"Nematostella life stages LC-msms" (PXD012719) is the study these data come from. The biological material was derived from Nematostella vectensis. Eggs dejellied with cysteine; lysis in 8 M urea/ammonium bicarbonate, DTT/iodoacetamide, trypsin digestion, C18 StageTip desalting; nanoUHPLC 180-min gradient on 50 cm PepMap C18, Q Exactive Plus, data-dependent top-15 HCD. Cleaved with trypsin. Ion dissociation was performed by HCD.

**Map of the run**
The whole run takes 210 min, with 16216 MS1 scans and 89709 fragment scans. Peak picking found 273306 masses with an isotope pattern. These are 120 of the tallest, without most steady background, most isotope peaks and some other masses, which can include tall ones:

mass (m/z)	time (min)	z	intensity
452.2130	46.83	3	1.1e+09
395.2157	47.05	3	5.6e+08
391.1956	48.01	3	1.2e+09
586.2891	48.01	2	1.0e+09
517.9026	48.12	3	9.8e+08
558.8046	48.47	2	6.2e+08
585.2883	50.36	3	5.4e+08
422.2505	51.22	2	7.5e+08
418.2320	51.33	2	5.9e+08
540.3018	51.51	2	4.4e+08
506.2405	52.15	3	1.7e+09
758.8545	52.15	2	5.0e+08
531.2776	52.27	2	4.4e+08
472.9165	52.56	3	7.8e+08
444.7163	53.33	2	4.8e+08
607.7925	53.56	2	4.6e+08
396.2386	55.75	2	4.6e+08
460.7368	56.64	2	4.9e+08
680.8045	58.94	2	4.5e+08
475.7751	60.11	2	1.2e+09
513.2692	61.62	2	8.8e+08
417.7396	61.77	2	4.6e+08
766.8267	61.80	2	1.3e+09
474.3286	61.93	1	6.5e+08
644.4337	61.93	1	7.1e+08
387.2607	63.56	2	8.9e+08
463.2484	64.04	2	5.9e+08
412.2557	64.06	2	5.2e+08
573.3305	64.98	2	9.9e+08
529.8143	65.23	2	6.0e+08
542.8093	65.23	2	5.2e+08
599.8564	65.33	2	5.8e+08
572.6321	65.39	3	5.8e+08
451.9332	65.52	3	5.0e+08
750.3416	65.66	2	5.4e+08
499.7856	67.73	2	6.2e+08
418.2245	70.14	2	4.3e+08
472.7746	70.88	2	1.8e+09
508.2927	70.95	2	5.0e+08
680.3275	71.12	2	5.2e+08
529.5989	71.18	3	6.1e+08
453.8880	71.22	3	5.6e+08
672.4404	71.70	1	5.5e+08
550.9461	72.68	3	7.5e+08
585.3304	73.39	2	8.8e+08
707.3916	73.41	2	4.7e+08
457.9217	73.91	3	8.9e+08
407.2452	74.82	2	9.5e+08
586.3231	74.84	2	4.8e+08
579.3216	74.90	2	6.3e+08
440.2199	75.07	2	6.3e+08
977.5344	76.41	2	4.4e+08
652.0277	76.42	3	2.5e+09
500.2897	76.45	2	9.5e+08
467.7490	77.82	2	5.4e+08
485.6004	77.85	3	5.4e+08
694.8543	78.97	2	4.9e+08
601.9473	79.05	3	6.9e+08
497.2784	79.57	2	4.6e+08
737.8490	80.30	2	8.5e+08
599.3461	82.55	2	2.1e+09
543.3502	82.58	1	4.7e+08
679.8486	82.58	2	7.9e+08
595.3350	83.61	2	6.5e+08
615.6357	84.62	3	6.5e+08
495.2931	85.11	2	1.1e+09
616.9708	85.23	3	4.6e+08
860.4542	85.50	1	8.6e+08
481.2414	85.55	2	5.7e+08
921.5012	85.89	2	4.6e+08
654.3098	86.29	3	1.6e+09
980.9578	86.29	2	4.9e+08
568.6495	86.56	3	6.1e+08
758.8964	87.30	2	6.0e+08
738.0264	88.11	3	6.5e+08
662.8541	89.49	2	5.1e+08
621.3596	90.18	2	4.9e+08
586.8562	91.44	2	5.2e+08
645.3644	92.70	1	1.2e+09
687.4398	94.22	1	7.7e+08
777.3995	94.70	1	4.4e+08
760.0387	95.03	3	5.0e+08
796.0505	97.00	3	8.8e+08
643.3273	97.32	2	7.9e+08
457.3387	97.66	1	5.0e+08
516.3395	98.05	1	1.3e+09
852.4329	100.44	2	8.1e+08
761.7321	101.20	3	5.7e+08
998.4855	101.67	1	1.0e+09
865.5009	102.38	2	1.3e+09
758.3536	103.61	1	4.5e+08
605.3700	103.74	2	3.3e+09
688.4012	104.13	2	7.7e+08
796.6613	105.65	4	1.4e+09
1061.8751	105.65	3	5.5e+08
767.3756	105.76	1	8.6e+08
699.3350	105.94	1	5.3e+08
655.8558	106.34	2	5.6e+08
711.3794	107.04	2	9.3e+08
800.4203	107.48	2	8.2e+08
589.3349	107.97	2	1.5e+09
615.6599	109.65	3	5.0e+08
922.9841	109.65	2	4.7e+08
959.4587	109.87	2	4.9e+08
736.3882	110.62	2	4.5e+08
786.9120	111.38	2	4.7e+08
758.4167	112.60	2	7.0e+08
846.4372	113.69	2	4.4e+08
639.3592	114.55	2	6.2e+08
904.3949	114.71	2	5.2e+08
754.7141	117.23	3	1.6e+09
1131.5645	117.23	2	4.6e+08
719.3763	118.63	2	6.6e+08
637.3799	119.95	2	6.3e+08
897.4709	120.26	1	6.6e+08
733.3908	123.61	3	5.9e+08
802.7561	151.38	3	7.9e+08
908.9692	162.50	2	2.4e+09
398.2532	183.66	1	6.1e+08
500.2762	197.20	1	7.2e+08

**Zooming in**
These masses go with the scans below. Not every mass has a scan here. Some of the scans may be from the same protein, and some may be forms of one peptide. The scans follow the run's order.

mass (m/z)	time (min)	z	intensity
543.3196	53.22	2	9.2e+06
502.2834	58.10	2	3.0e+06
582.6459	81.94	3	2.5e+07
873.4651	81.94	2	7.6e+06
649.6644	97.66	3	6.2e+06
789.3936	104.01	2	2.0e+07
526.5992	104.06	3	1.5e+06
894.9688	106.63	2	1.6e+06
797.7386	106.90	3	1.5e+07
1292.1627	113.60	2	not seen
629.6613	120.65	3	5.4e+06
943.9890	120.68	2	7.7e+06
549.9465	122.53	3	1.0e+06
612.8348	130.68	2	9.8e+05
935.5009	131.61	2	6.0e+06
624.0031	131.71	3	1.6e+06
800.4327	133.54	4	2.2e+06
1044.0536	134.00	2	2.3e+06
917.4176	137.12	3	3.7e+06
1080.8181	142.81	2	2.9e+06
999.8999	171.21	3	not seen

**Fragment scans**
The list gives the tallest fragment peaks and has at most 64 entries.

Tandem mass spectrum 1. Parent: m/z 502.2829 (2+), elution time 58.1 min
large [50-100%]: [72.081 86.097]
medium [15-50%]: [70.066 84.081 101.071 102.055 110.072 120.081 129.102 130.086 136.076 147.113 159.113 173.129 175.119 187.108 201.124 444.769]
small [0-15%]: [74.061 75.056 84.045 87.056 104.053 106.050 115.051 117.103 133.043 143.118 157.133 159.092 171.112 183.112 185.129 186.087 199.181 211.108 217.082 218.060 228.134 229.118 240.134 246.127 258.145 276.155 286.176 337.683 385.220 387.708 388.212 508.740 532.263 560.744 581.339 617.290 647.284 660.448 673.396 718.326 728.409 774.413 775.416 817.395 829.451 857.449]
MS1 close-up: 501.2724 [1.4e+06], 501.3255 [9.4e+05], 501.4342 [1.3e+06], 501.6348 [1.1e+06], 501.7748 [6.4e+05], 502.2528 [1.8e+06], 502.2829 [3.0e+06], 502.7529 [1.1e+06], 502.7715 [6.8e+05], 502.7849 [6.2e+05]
Assigned peaks:
147.113,y1
276.155,y2
444.769,y7^2
229.118,b2
385.220,b3
581.339,b5
728.409,b6
857.449,b7
129.102,y1-H2O
130.086,y1-NH3
258.145,y2-H2O
211.108,b2-H2O
201.124,a2
829.451,a7
70.066,P immonium
72.081,V immonium
84.045,E-H2O immonium
84.081,K-NH3 immonium
86.097,L/I immonium
102.055,E immonium
120.081,F immonium
Assignment: DLRPVFEK
Posterior probability: 99%

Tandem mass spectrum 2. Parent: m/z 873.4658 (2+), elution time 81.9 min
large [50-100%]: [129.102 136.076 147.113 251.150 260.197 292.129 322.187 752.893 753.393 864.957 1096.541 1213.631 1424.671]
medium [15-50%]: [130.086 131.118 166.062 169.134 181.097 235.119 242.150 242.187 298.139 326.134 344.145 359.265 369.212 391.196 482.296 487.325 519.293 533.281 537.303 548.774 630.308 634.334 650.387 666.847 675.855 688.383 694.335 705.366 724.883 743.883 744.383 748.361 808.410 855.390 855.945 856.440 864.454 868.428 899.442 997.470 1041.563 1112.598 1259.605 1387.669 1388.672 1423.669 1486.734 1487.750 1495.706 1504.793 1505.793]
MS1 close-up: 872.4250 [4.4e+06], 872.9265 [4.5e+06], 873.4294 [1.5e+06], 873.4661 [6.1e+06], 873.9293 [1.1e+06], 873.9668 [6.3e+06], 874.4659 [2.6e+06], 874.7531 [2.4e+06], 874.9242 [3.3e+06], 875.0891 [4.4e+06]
Assigned peaks:
147.113,y1
260.197,y2
359.265,y3
487.325,y4
650.387,y5
1041.563,y8
1112.598,y9
675.855,y11^2
1504.793,y13
752.893,y13^2
242.150,b2
533.281,b5
634.334,b6
705.366,b7
868.428,b8
997.470,b9
1096.541,b10
548.774,b10^2
1259.605,b11
630.308,b11^2
1387.669,b12
694.335,b12^2
1486.734,b13
129.102,y1-H2O
130.086,y1-NH3
242.187,y2-H2O
666.847,y11-H2O^2
1487.750,y13-NH3
744.383,y13-NH3^2
808.410,y14-NH3^2
864.454,prec-H2O^2
864.957,prec-NH3^2
235.119,internal-PH
292.129,internal-YQ
391.196,internal-VYQ
136.076,Y immonium
753.393,y13^2+i
1388.672,b12+i
1505.793,y13+i
Assignment: LQGPHTAYEVYQVLK
Posterior probability: 99%

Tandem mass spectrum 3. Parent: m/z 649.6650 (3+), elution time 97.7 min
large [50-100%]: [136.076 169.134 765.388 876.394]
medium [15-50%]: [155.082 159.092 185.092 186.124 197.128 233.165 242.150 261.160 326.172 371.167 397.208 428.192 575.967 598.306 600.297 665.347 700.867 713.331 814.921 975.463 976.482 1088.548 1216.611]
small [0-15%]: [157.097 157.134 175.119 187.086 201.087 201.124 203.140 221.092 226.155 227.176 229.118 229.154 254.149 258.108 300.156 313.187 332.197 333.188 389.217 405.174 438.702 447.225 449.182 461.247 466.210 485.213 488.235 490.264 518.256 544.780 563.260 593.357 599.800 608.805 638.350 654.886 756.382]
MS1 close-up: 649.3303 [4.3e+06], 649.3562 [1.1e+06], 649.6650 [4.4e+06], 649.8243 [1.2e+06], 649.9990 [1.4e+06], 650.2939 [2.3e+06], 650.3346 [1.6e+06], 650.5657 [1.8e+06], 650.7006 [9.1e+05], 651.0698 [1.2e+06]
Assigned peaks:
175.119,y1
333.188,y3
461.247,y4
598.306,y5
713.331,y6
876.394,y7
438.702,y7^2
975.463,y8
488.235,y8^2
1088.548,y9
544.780,y9^2
1216.611,y10
608.805,y10^2
665.347,y11^2
700.867,y12^2
765.388,y13^2
814.921,y14^2
575.967,y15^3
221.092,b2
599.800,y10-H2O^2
600.297,y10-NH3^2
756.382,y13-H2O^2
155.082,internal-GP
169.134,internal-PV-CO
197.128,internal-PV
201.087,internal-EA
201.124,internal-VE-CO
229.118,internal-VE
242.150,internal-IQ
254.149,internal-GPV
300.156,internal-VEA
313.187,internal-AIQ
326.172,internal-PVE
397.208,internal-PVEA
638.350,internal-PVEAIQ
136.076,Y immonium
Assignment: YGPVEAIQIVYDHQTGR at M+1
Posterior probability: 99%

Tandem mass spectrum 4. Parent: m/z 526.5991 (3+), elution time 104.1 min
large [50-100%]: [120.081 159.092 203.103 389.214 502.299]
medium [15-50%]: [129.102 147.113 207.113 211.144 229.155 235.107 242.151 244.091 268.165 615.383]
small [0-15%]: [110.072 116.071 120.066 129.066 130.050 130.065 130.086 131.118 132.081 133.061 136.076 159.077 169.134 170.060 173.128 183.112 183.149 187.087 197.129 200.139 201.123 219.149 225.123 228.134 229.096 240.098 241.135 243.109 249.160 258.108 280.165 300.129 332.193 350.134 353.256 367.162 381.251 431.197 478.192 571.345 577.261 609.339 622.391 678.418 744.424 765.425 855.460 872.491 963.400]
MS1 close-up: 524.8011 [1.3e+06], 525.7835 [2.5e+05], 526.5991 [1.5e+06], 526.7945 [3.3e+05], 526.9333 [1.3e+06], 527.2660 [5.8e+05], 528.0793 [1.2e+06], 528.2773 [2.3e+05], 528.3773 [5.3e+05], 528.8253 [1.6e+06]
Assigned peaks:
147.113,y1
332.193,y3
389.214,y4
502.299,y5
615.383,y6
744.424,y7
872.491,y8
235.107,b2
350.134,b3
478.192,b4
577.261,b5
963.400,b8
129.102,y1-H2O
130.086,y1-NH3
855.460,y8-NH3
207.113,a2
228.134,internal-LGG
243.109,internal-GGQ
120.081,F immonium
Assignment: SFDQVEQEILGGQK
Posterior probability: 99%

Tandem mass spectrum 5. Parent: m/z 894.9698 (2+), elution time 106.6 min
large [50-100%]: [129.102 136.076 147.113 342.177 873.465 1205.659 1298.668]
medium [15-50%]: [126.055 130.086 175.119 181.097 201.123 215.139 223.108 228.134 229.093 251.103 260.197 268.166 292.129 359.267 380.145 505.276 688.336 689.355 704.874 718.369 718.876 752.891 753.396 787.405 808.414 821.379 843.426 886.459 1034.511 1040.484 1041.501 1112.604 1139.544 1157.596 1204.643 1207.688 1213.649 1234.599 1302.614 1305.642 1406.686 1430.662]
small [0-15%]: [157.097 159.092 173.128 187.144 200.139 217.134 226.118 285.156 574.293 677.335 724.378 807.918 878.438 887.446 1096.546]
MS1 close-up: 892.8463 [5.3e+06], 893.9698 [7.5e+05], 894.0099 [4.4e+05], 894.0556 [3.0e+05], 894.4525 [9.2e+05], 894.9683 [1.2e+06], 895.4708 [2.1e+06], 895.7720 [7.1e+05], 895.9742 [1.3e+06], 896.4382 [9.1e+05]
Compared with scan 2, the neutral mass is about 43.01 Da heavier. The peaks in common include that scan's y1, y2, y3, y9 and y13^2. Shifted by that mass: scan 2's b2 to 285.156, b6 to 677.335, b9 to 1040.484, b10 to 1139.544, b11 to 1302.614.
Assigned peaks:
147.113,y1
260.197,y2
359.267,y3
1112.604,y9
1213.649,y10
724.378,y12^2
752.891,y13^2
157.097,b1
285.156,b2
342.177,b3
677.335,b6
1040.484,b9
1139.544,b10
1302.614,b11
1430.662,b12
130.086,y1-NH3
807.918,y14-H2O^2
808.414,y14-NH3^2
129.102,a1
886.459,prec-NH3^2
200.139,internal-QV-CO
228.134,internal-QV
292.129,internal-YQ
136.076,Y immonium
753.396,y13^2+i
Assignment: [Carbamyl]-LQGPHTAYEVYQVLK
Posterior probability: 85%

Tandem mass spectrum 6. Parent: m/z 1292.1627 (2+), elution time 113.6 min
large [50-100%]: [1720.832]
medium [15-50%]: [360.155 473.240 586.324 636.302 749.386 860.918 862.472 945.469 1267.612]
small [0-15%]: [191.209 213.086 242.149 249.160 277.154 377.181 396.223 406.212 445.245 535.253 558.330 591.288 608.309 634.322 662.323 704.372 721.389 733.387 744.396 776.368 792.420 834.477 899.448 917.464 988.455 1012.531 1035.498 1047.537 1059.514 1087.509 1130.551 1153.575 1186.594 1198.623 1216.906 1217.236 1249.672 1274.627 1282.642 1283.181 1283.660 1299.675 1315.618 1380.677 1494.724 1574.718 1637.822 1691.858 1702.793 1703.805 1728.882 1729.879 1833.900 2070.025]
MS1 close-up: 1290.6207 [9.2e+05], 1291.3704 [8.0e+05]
Assigned peaks:
406.212,y3
535.253,y4
634.322,y5
733.387,y6
945.469,y8
1059.514,y9
1130.551,y10
1267.612,y11
1494.724,y13
1720.832,y15
860.918,y15^2
1833.900,y16
917.464,y16^2
1047.537,y18^2
1153.575,y20^2
277.154,b2
636.302,b5
749.386,b6
862.472,b7
1637.822,b14
1703.805,y15-NH3
249.160,a2
608.309,a5
721.389,a6
834.477,a7
1282.642,prec-H2O^2
213.086,internal-PD
360.155,internal-PDF
473.240,internal-LPDF
586.324,internal-PDFLI
591.288,internal-PENIH
662.323,internal-PENIHA
Assignment: YLPDFLIPENIHANPDVVEC[Carbamidomethyl]VK at M+1
Posterior probability: 90%

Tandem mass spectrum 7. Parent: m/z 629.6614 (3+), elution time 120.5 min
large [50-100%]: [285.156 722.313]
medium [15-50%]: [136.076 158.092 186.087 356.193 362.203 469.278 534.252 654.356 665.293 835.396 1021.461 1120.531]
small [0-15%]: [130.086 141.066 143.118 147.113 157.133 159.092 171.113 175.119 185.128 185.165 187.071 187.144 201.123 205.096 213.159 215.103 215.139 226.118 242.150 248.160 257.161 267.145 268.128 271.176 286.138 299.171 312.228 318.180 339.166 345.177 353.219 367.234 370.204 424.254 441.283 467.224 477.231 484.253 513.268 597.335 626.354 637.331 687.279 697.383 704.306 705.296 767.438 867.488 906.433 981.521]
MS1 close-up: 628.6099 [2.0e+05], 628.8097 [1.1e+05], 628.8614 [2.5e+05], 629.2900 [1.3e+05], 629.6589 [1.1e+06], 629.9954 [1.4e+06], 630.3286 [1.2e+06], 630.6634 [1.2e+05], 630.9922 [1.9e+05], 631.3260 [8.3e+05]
Assigned peaks:
147.113,y1
248.160,y2
362.203,y3
477.231,y4
534.252,y5
665.293,y6
722.313,y7
835.396,y8
906.433,y9
1021.461,y10
1120.531,y11
186.087,b2
285.156,b3
356.193,b4
469.278,b5
597.335,b7
654.356,b8
767.438,b9
130.086,y1-NH3
345.177,y3-NH3
704.306,y7-H2O
267.145,b3-H2O
268.128,b3-NH3
339.166,b4-NH3
637.331,b8-NH3
158.092,a2
257.161,a3
441.283,a5
143.118,internal-AV-CO
157.133,internal-AI-CO
171.113,internal-AV
185.128,internal-AI
185.165,internal-IV-CO
187.071,internal-DA
213.159,internal-IV
215.103,internal-VD
242.150,internal-AVA
286.138,internal-VDA
299.171,internal-IGAG
Assignment: NAVAIGAGIVDALGMGDNTK
Posterior probability: 99%

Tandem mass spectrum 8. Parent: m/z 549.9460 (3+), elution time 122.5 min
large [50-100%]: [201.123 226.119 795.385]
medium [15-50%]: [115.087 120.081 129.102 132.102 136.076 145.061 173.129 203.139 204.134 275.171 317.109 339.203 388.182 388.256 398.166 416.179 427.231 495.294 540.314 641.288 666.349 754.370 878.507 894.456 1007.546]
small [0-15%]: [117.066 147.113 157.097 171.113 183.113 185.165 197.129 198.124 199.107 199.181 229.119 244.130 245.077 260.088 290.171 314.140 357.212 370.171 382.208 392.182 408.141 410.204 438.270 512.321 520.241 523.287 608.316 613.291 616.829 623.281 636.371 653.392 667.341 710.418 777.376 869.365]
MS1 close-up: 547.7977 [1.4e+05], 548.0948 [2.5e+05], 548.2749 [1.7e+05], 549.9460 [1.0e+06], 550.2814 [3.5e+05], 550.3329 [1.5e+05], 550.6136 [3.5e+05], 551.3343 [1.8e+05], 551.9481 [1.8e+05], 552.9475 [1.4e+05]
Assigned peaks: no assignments
Assignment: not identified

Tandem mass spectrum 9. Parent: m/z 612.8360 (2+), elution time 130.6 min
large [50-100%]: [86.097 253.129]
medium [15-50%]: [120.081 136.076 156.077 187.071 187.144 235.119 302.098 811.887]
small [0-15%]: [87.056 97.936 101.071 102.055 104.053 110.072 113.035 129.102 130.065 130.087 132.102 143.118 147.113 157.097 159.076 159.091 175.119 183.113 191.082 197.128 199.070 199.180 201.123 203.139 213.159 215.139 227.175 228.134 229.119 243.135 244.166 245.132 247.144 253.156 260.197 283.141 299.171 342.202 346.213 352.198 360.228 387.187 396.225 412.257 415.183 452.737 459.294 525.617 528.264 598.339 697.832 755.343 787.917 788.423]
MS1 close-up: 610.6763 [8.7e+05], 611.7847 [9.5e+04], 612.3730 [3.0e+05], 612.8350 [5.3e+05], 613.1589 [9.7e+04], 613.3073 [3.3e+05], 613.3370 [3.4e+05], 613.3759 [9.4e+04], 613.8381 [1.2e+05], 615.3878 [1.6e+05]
Assigned peaks:
156.077,y1
253.129,y2
352.198,y3
598.339,y5
187.071,b2
302.098,b3
415.183,b4
528.264,b5
235.119,y2-H2O
159.076,a2
387.187,a4
197.128,internal-VP
199.180,internal-IL-CO
201.123,internal-DI-CO
213.159,internal-LV
227.175,internal-IL
229.119,internal-DI
247.144,internal-VF
342.202,internal-DIL
346.213,internal-VFV
360.228,internal-LVF
459.294,internal-LVFV
86.097,L/I immonium
110.072,H immonium
120.081,F immonium
Assignment: DADILVFVVPH
Posterior probability: 99%

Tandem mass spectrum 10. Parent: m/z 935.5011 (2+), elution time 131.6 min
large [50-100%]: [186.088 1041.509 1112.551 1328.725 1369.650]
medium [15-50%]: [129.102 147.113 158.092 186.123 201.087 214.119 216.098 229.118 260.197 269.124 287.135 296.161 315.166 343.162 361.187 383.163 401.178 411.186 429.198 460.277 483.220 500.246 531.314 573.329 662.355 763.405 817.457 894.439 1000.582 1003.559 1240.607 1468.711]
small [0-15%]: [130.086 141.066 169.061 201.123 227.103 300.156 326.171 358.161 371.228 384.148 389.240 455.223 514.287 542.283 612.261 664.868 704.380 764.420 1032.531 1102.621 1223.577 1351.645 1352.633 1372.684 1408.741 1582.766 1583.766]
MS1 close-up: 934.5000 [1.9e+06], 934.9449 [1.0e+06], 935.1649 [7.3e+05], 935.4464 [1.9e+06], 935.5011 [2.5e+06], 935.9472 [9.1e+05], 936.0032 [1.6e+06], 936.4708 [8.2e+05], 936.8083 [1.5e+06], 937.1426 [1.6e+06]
Assigned peaks:
147.113,y1
704.380,y7
817.457,y8
1003.559,y10
1102.621,y11
1328.725,y13
664.868,y13^2
201.087,b2
429.198,b4
542.283,b5
129.102,y1-H2O
130.086,y1-NH3
201.123,y2-NH3
296.161,b3-H2O
411.186,b4-H2O
514.287,a5
300.156,internal-ALD
326.171,internal-DLP
Assignment: EALDLPEVSVLMGANLAK
Posterior probability: 99%
Probable co-eluting peptide: NATNVEQAFMTMAAEIK/2 at m/z 934.94, with b2 186.088, y2 260.197, b3 287.135, y3 389.240, b4 401.178, y4 460.277, b5 500.246, y5 531.314, y6 662.355, y7 763.405, y8 894.439, y9 1041.509, y10 1112.551, y11 1240.607, y12 1369.650, y13 1468.711, y14 1582.766

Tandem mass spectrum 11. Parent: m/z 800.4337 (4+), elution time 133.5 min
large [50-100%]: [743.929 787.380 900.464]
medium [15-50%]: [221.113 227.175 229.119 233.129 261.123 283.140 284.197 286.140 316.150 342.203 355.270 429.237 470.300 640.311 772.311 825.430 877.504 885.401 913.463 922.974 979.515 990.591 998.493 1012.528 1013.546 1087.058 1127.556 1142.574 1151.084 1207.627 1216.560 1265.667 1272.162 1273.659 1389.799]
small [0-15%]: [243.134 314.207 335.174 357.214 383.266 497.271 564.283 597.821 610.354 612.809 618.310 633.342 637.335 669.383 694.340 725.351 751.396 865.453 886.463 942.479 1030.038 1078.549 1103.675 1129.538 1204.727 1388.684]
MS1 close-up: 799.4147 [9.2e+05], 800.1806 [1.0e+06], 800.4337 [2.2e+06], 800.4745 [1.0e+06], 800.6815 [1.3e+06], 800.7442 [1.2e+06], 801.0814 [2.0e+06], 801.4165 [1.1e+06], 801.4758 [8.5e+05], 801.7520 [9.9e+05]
Assigned peaks:
618.310,y5
751.396,y13^2
865.453,y15^2
922.974,y16^2
979.515,y17^2
1030.038,y18^2
1087.058,y19^2
1151.084,y20^2
1207.627,y21^2
1272.162,y22^2
227.175,b2
314.207,b3
357.214,y3-NH3
1078.549,y19-NH3^2
1142.574,y20-NH3^2
286.140,internal-VDA
316.150,internal-SEV
342.203,internal-EVL
429.237,internal-ISEV
Assignment: IISEVLELQNTLDDLSQRVDAVKDENLK at M+1
Posterior probability: 90%

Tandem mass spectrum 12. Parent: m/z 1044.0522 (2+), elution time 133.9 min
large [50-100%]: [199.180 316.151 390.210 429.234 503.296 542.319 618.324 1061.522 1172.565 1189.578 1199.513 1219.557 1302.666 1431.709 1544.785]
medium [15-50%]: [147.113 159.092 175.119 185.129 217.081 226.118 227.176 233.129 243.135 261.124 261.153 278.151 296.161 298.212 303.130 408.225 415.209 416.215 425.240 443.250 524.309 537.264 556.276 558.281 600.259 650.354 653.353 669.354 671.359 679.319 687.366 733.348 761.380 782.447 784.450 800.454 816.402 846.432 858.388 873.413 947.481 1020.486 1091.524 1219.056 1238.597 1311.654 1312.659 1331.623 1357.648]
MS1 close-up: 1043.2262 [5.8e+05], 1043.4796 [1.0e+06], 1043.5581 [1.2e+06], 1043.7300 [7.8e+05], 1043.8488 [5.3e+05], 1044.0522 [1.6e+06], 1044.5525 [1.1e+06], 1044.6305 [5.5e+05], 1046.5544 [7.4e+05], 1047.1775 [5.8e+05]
Assigned peaks:
175.119,y1
390.210,y3
503.296,y4
618.324,y5
733.348,y6
846.432,y7
947.481,y8
1061.522,y9
1189.578,y10
1302.666,y11
1431.709,y12
1544.785,y13
227.176,b2
443.250,b4
542.319,b5
784.450,b7
1172.565,y10-NH3
425.240,b4-H2O
524.309,b5-H2O
199.180,a2
217.081,internal-SE
243.135,internal-LE
316.151,internal-SEV
429.234,internal-ISEV
Assignment: IISEVLELQNTLDDLSQR at M+1
Posterior probability: 99%

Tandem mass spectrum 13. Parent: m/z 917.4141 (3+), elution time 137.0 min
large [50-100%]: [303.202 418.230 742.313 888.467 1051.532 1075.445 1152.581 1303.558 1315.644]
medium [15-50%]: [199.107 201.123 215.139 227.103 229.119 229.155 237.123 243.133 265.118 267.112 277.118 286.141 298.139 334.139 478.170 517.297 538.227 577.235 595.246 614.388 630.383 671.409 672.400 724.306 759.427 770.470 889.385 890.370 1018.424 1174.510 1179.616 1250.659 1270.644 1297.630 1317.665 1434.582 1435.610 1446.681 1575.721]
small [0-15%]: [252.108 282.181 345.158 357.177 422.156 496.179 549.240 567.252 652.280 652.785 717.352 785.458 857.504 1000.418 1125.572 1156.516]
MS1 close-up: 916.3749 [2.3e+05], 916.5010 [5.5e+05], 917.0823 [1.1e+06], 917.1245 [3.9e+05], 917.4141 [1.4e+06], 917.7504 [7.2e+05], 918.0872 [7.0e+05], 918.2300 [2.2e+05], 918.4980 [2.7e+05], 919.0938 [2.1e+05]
Assigned peaks:
303.202,y3
418.230,y4
517.297,y5
630.383,y6
759.427,y7
888.467,y8
1051.532,y9
1152.581,y10
1315.644,y11
1446.681,y12
1575.721,y13
267.112,b2
496.179,b4
595.246,b5
742.313,b6
889.385,b7
1018.424,b8
1075.445,b9
538.227,b9^2
1174.510,b10
1303.558,b11
652.280,b11^2
1434.582,b12
229.155,y2-NH3
1297.630,y11-H2O
478.170,b4-H2O
577.235,b5-H2O
724.306,b6-H2O
1000.418,b8-H2O
1156.516,b10-H2O
567.252,a5
201.123,internal-VE-CO
215.139,internal-EL-CO
229.119,internal-VE
237.123,internal-YT-CO
243.133,internal-EL
252.108,internal-HN
265.118,internal-YT
277.118,internal-FE
286.141,internal-EGV
334.139,internal-FEG
422.156,internal-YEE
652.785,b11^2+i
Assignment: EHNDVFFEGVEMYTYEELVDGVK at M+1
Posterior probability: 99%

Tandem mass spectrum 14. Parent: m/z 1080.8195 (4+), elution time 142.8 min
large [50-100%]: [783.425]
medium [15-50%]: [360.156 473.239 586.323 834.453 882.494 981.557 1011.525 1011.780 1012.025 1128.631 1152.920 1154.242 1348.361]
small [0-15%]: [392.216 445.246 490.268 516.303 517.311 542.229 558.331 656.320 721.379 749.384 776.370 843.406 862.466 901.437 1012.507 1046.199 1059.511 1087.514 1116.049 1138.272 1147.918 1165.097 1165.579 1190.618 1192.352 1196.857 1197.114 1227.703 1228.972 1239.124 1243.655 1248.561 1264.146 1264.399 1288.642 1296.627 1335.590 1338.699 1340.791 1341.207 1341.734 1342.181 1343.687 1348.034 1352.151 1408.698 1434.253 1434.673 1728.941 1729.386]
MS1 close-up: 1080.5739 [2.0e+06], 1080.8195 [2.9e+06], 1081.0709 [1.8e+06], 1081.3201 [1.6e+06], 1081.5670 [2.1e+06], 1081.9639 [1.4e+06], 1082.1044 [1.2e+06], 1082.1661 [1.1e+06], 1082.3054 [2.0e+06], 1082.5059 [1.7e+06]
Assigned peaks:
783.425,y6
392.216,y6^2
882.494,y7
981.557,y8
1128.631,y9
1227.703,y10
1340.791,y11
1341.207,y23^2
1152.920,y30^3
1190.618,y31^3
1348.034,y35^3
749.384,b6
862.466,b7
360.156,internal-PDF
473.239,internal-LPDF
586.323,internal-PDFLI
1348.361,y35^3+i
Assignment: YLPDFLIPENIHANPDVVEC[Carbamidomethyl]VKDADILVFVVPHQFVR at M+2
Posterior probability: 60%
Alternative assignments: YLPDFLIPENIHAN[Deamidated]PDVVEC[Carbamidomethyl]VKDADILVFVVPHQFVR at M+1 [20%]; YLPDFLIPEN[Deamidated]IHANPDVVEC[Carbamidomethyl]VKDADILVFVVPHQFVR at M+1 [10%]

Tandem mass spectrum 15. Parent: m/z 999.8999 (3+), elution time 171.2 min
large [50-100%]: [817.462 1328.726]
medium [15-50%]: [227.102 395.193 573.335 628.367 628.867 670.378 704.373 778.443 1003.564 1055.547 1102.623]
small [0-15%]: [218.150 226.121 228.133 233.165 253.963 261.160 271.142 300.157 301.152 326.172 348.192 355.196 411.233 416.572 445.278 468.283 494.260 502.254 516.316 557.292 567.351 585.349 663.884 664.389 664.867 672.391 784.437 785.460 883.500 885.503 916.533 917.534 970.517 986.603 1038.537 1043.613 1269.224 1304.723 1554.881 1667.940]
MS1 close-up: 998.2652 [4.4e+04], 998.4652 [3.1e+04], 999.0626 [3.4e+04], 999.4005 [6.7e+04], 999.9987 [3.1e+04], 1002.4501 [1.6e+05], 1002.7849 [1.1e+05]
Assigned peaks:
218.150,y2
445.278,y4
516.316,y5
573.335,y6
704.373,y7
817.462,y8
916.533,y9
1003.564,y10
1102.623,y11
1328.726,y13
664.867,y13^2
672.391,b7
885.503,b9
628.367,b12^2
663.884,b13^2
1554.881,b15
1667.940,b16
355.196,b4-H2O
468.283,b5-H2O
567.351,b6-H2O
227.102,internal-PE
228.133,internal-NL
300.157,internal-ALD
301.152,internal-VSN
326.172,internal-DLP
628.867,b12^2+i
664.389,b13^2+i
917.534,y9+i
Assignment: TGLTLVSNVIKEALDLPEVSVLMGANLAK at M+2
Posterior probability: 99%

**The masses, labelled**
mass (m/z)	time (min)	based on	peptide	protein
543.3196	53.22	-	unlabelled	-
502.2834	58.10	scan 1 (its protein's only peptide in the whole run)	DLRPVFEK	RRM domain-containing protein (A7RUS7) (rests on one peptide)
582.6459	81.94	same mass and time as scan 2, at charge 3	LQGPHTAYEVYQVLK	Glycerol-3-phosphate dehydrogenase [NAD(+)] (A7SFV6)
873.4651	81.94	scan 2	LQGPHTAYEVYQVLK	Glycerol-3-phosphate dehydrogenase [NAD(+)] (A7SFV6)
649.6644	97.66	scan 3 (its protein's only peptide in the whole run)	YGPVEAIQIVYDHQTGR at M+1	RRM domain-containing protein (A7RUS7) (rests on one peptide)
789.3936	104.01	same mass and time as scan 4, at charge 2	SFDQVEQEILGGQK	Glycerol-3-phosphate dehydrogenase [NAD(+)] (A7SFV6)
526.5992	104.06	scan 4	SFDQVEQEILGGQK	Glycerol-3-phosphate dehydrogenase [NAD(+)] (A7SFV6)
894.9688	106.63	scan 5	[Carbamyl]-LQGPHTAYEVYQVLK	Glycerol-3-phosphate dehydrogenase [NAD(+)] (A7SFV6)
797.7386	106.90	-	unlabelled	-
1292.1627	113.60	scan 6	YLPDFLIPENIHANPDVVEC[Carbamidomethyl]VK at M+1	Glycerol-3-phosphate dehydrogenase [NAD(+)] (A7SFV6)
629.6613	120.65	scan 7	NAVAIGAGIVDALGMGDNTK	Glycerol-3-phosphate dehydrogenase [NAD(+)] (A7SFV6)
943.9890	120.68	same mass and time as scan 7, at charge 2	NAVAIGAGIVDALGMGDNTK	Glycerol-3-phosphate dehydrogenase [NAD(+)] (A7SFV6)
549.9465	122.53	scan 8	unlabelled	-
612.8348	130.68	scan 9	DADILVFVVPH	Glycerol-3-phosphate dehydrogenase [NAD(+)] (A7SFV6)
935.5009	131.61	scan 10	EALDLPEVSVLMGANLAK	Glycerol-3-phosphate dehydrogenase [NAD(+)] (A7SFV6)
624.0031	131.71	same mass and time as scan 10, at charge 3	EALDLPEVSVLMGANLAK	Glycerol-3-phosphate dehydrogenase [NAD(+)] (A7SFV6)
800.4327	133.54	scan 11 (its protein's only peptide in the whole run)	IISEVLELQNTLDDLSQRVDAVKDENLK at M+1	Short coiled-coil protein (A7RFH2) (rests on one peptide)
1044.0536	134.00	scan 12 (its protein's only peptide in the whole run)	IISEVLELQNTLDDLSQR at M+1	Short coiled-coil protein (A7RFH2) (rests on one peptide)
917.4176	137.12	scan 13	EHNDVFFEGVEMYTYEELVDGVK at M+1	Glycerol-3-phosphate dehydrogenase [NAD(+)] (A7SFV6)
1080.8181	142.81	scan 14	YLPDFLIPENIHANPDVVEC[Carbamidomethyl]VKDADILVFVVPHQFVR at M+2 (uncertain)	Glycerol-3-phosphate dehydrogenase [NAD(+)] (A7SFV6)
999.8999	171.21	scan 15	TGLTLVSNVIKEALDLPEVSVLMGANLAK at M+2	Glycerol-3-phosphate dehydrogenase [NAD(+)] (A7SFV6)

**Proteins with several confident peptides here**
- Scans 1 and 3: 2 peptides of RRM domain-containing protein (NEMVEDRAFT_v1g94276, A7RUS7). These scans cover residues 110-134 of its 190 residues.
- Scans 2, 4, 5, 6, 7, 9, 10, 13, 14 and 15: 9 peptides of Glycerol-3-phosphate dehydrogenase [NAD(+)] (NEMVEDRAFT_v1g211642, A7SFV6). These scans cover residues 31-53, 67-103, 131-159, 210-229 and 287-315 of its 322 residues.
- Scans 11 and 12: 2 peptides of Short coiled-coil protein (NEMVEDRAFT_v1g80257, A7RFH2). These scans cover residues 13-40 of its 72 residues.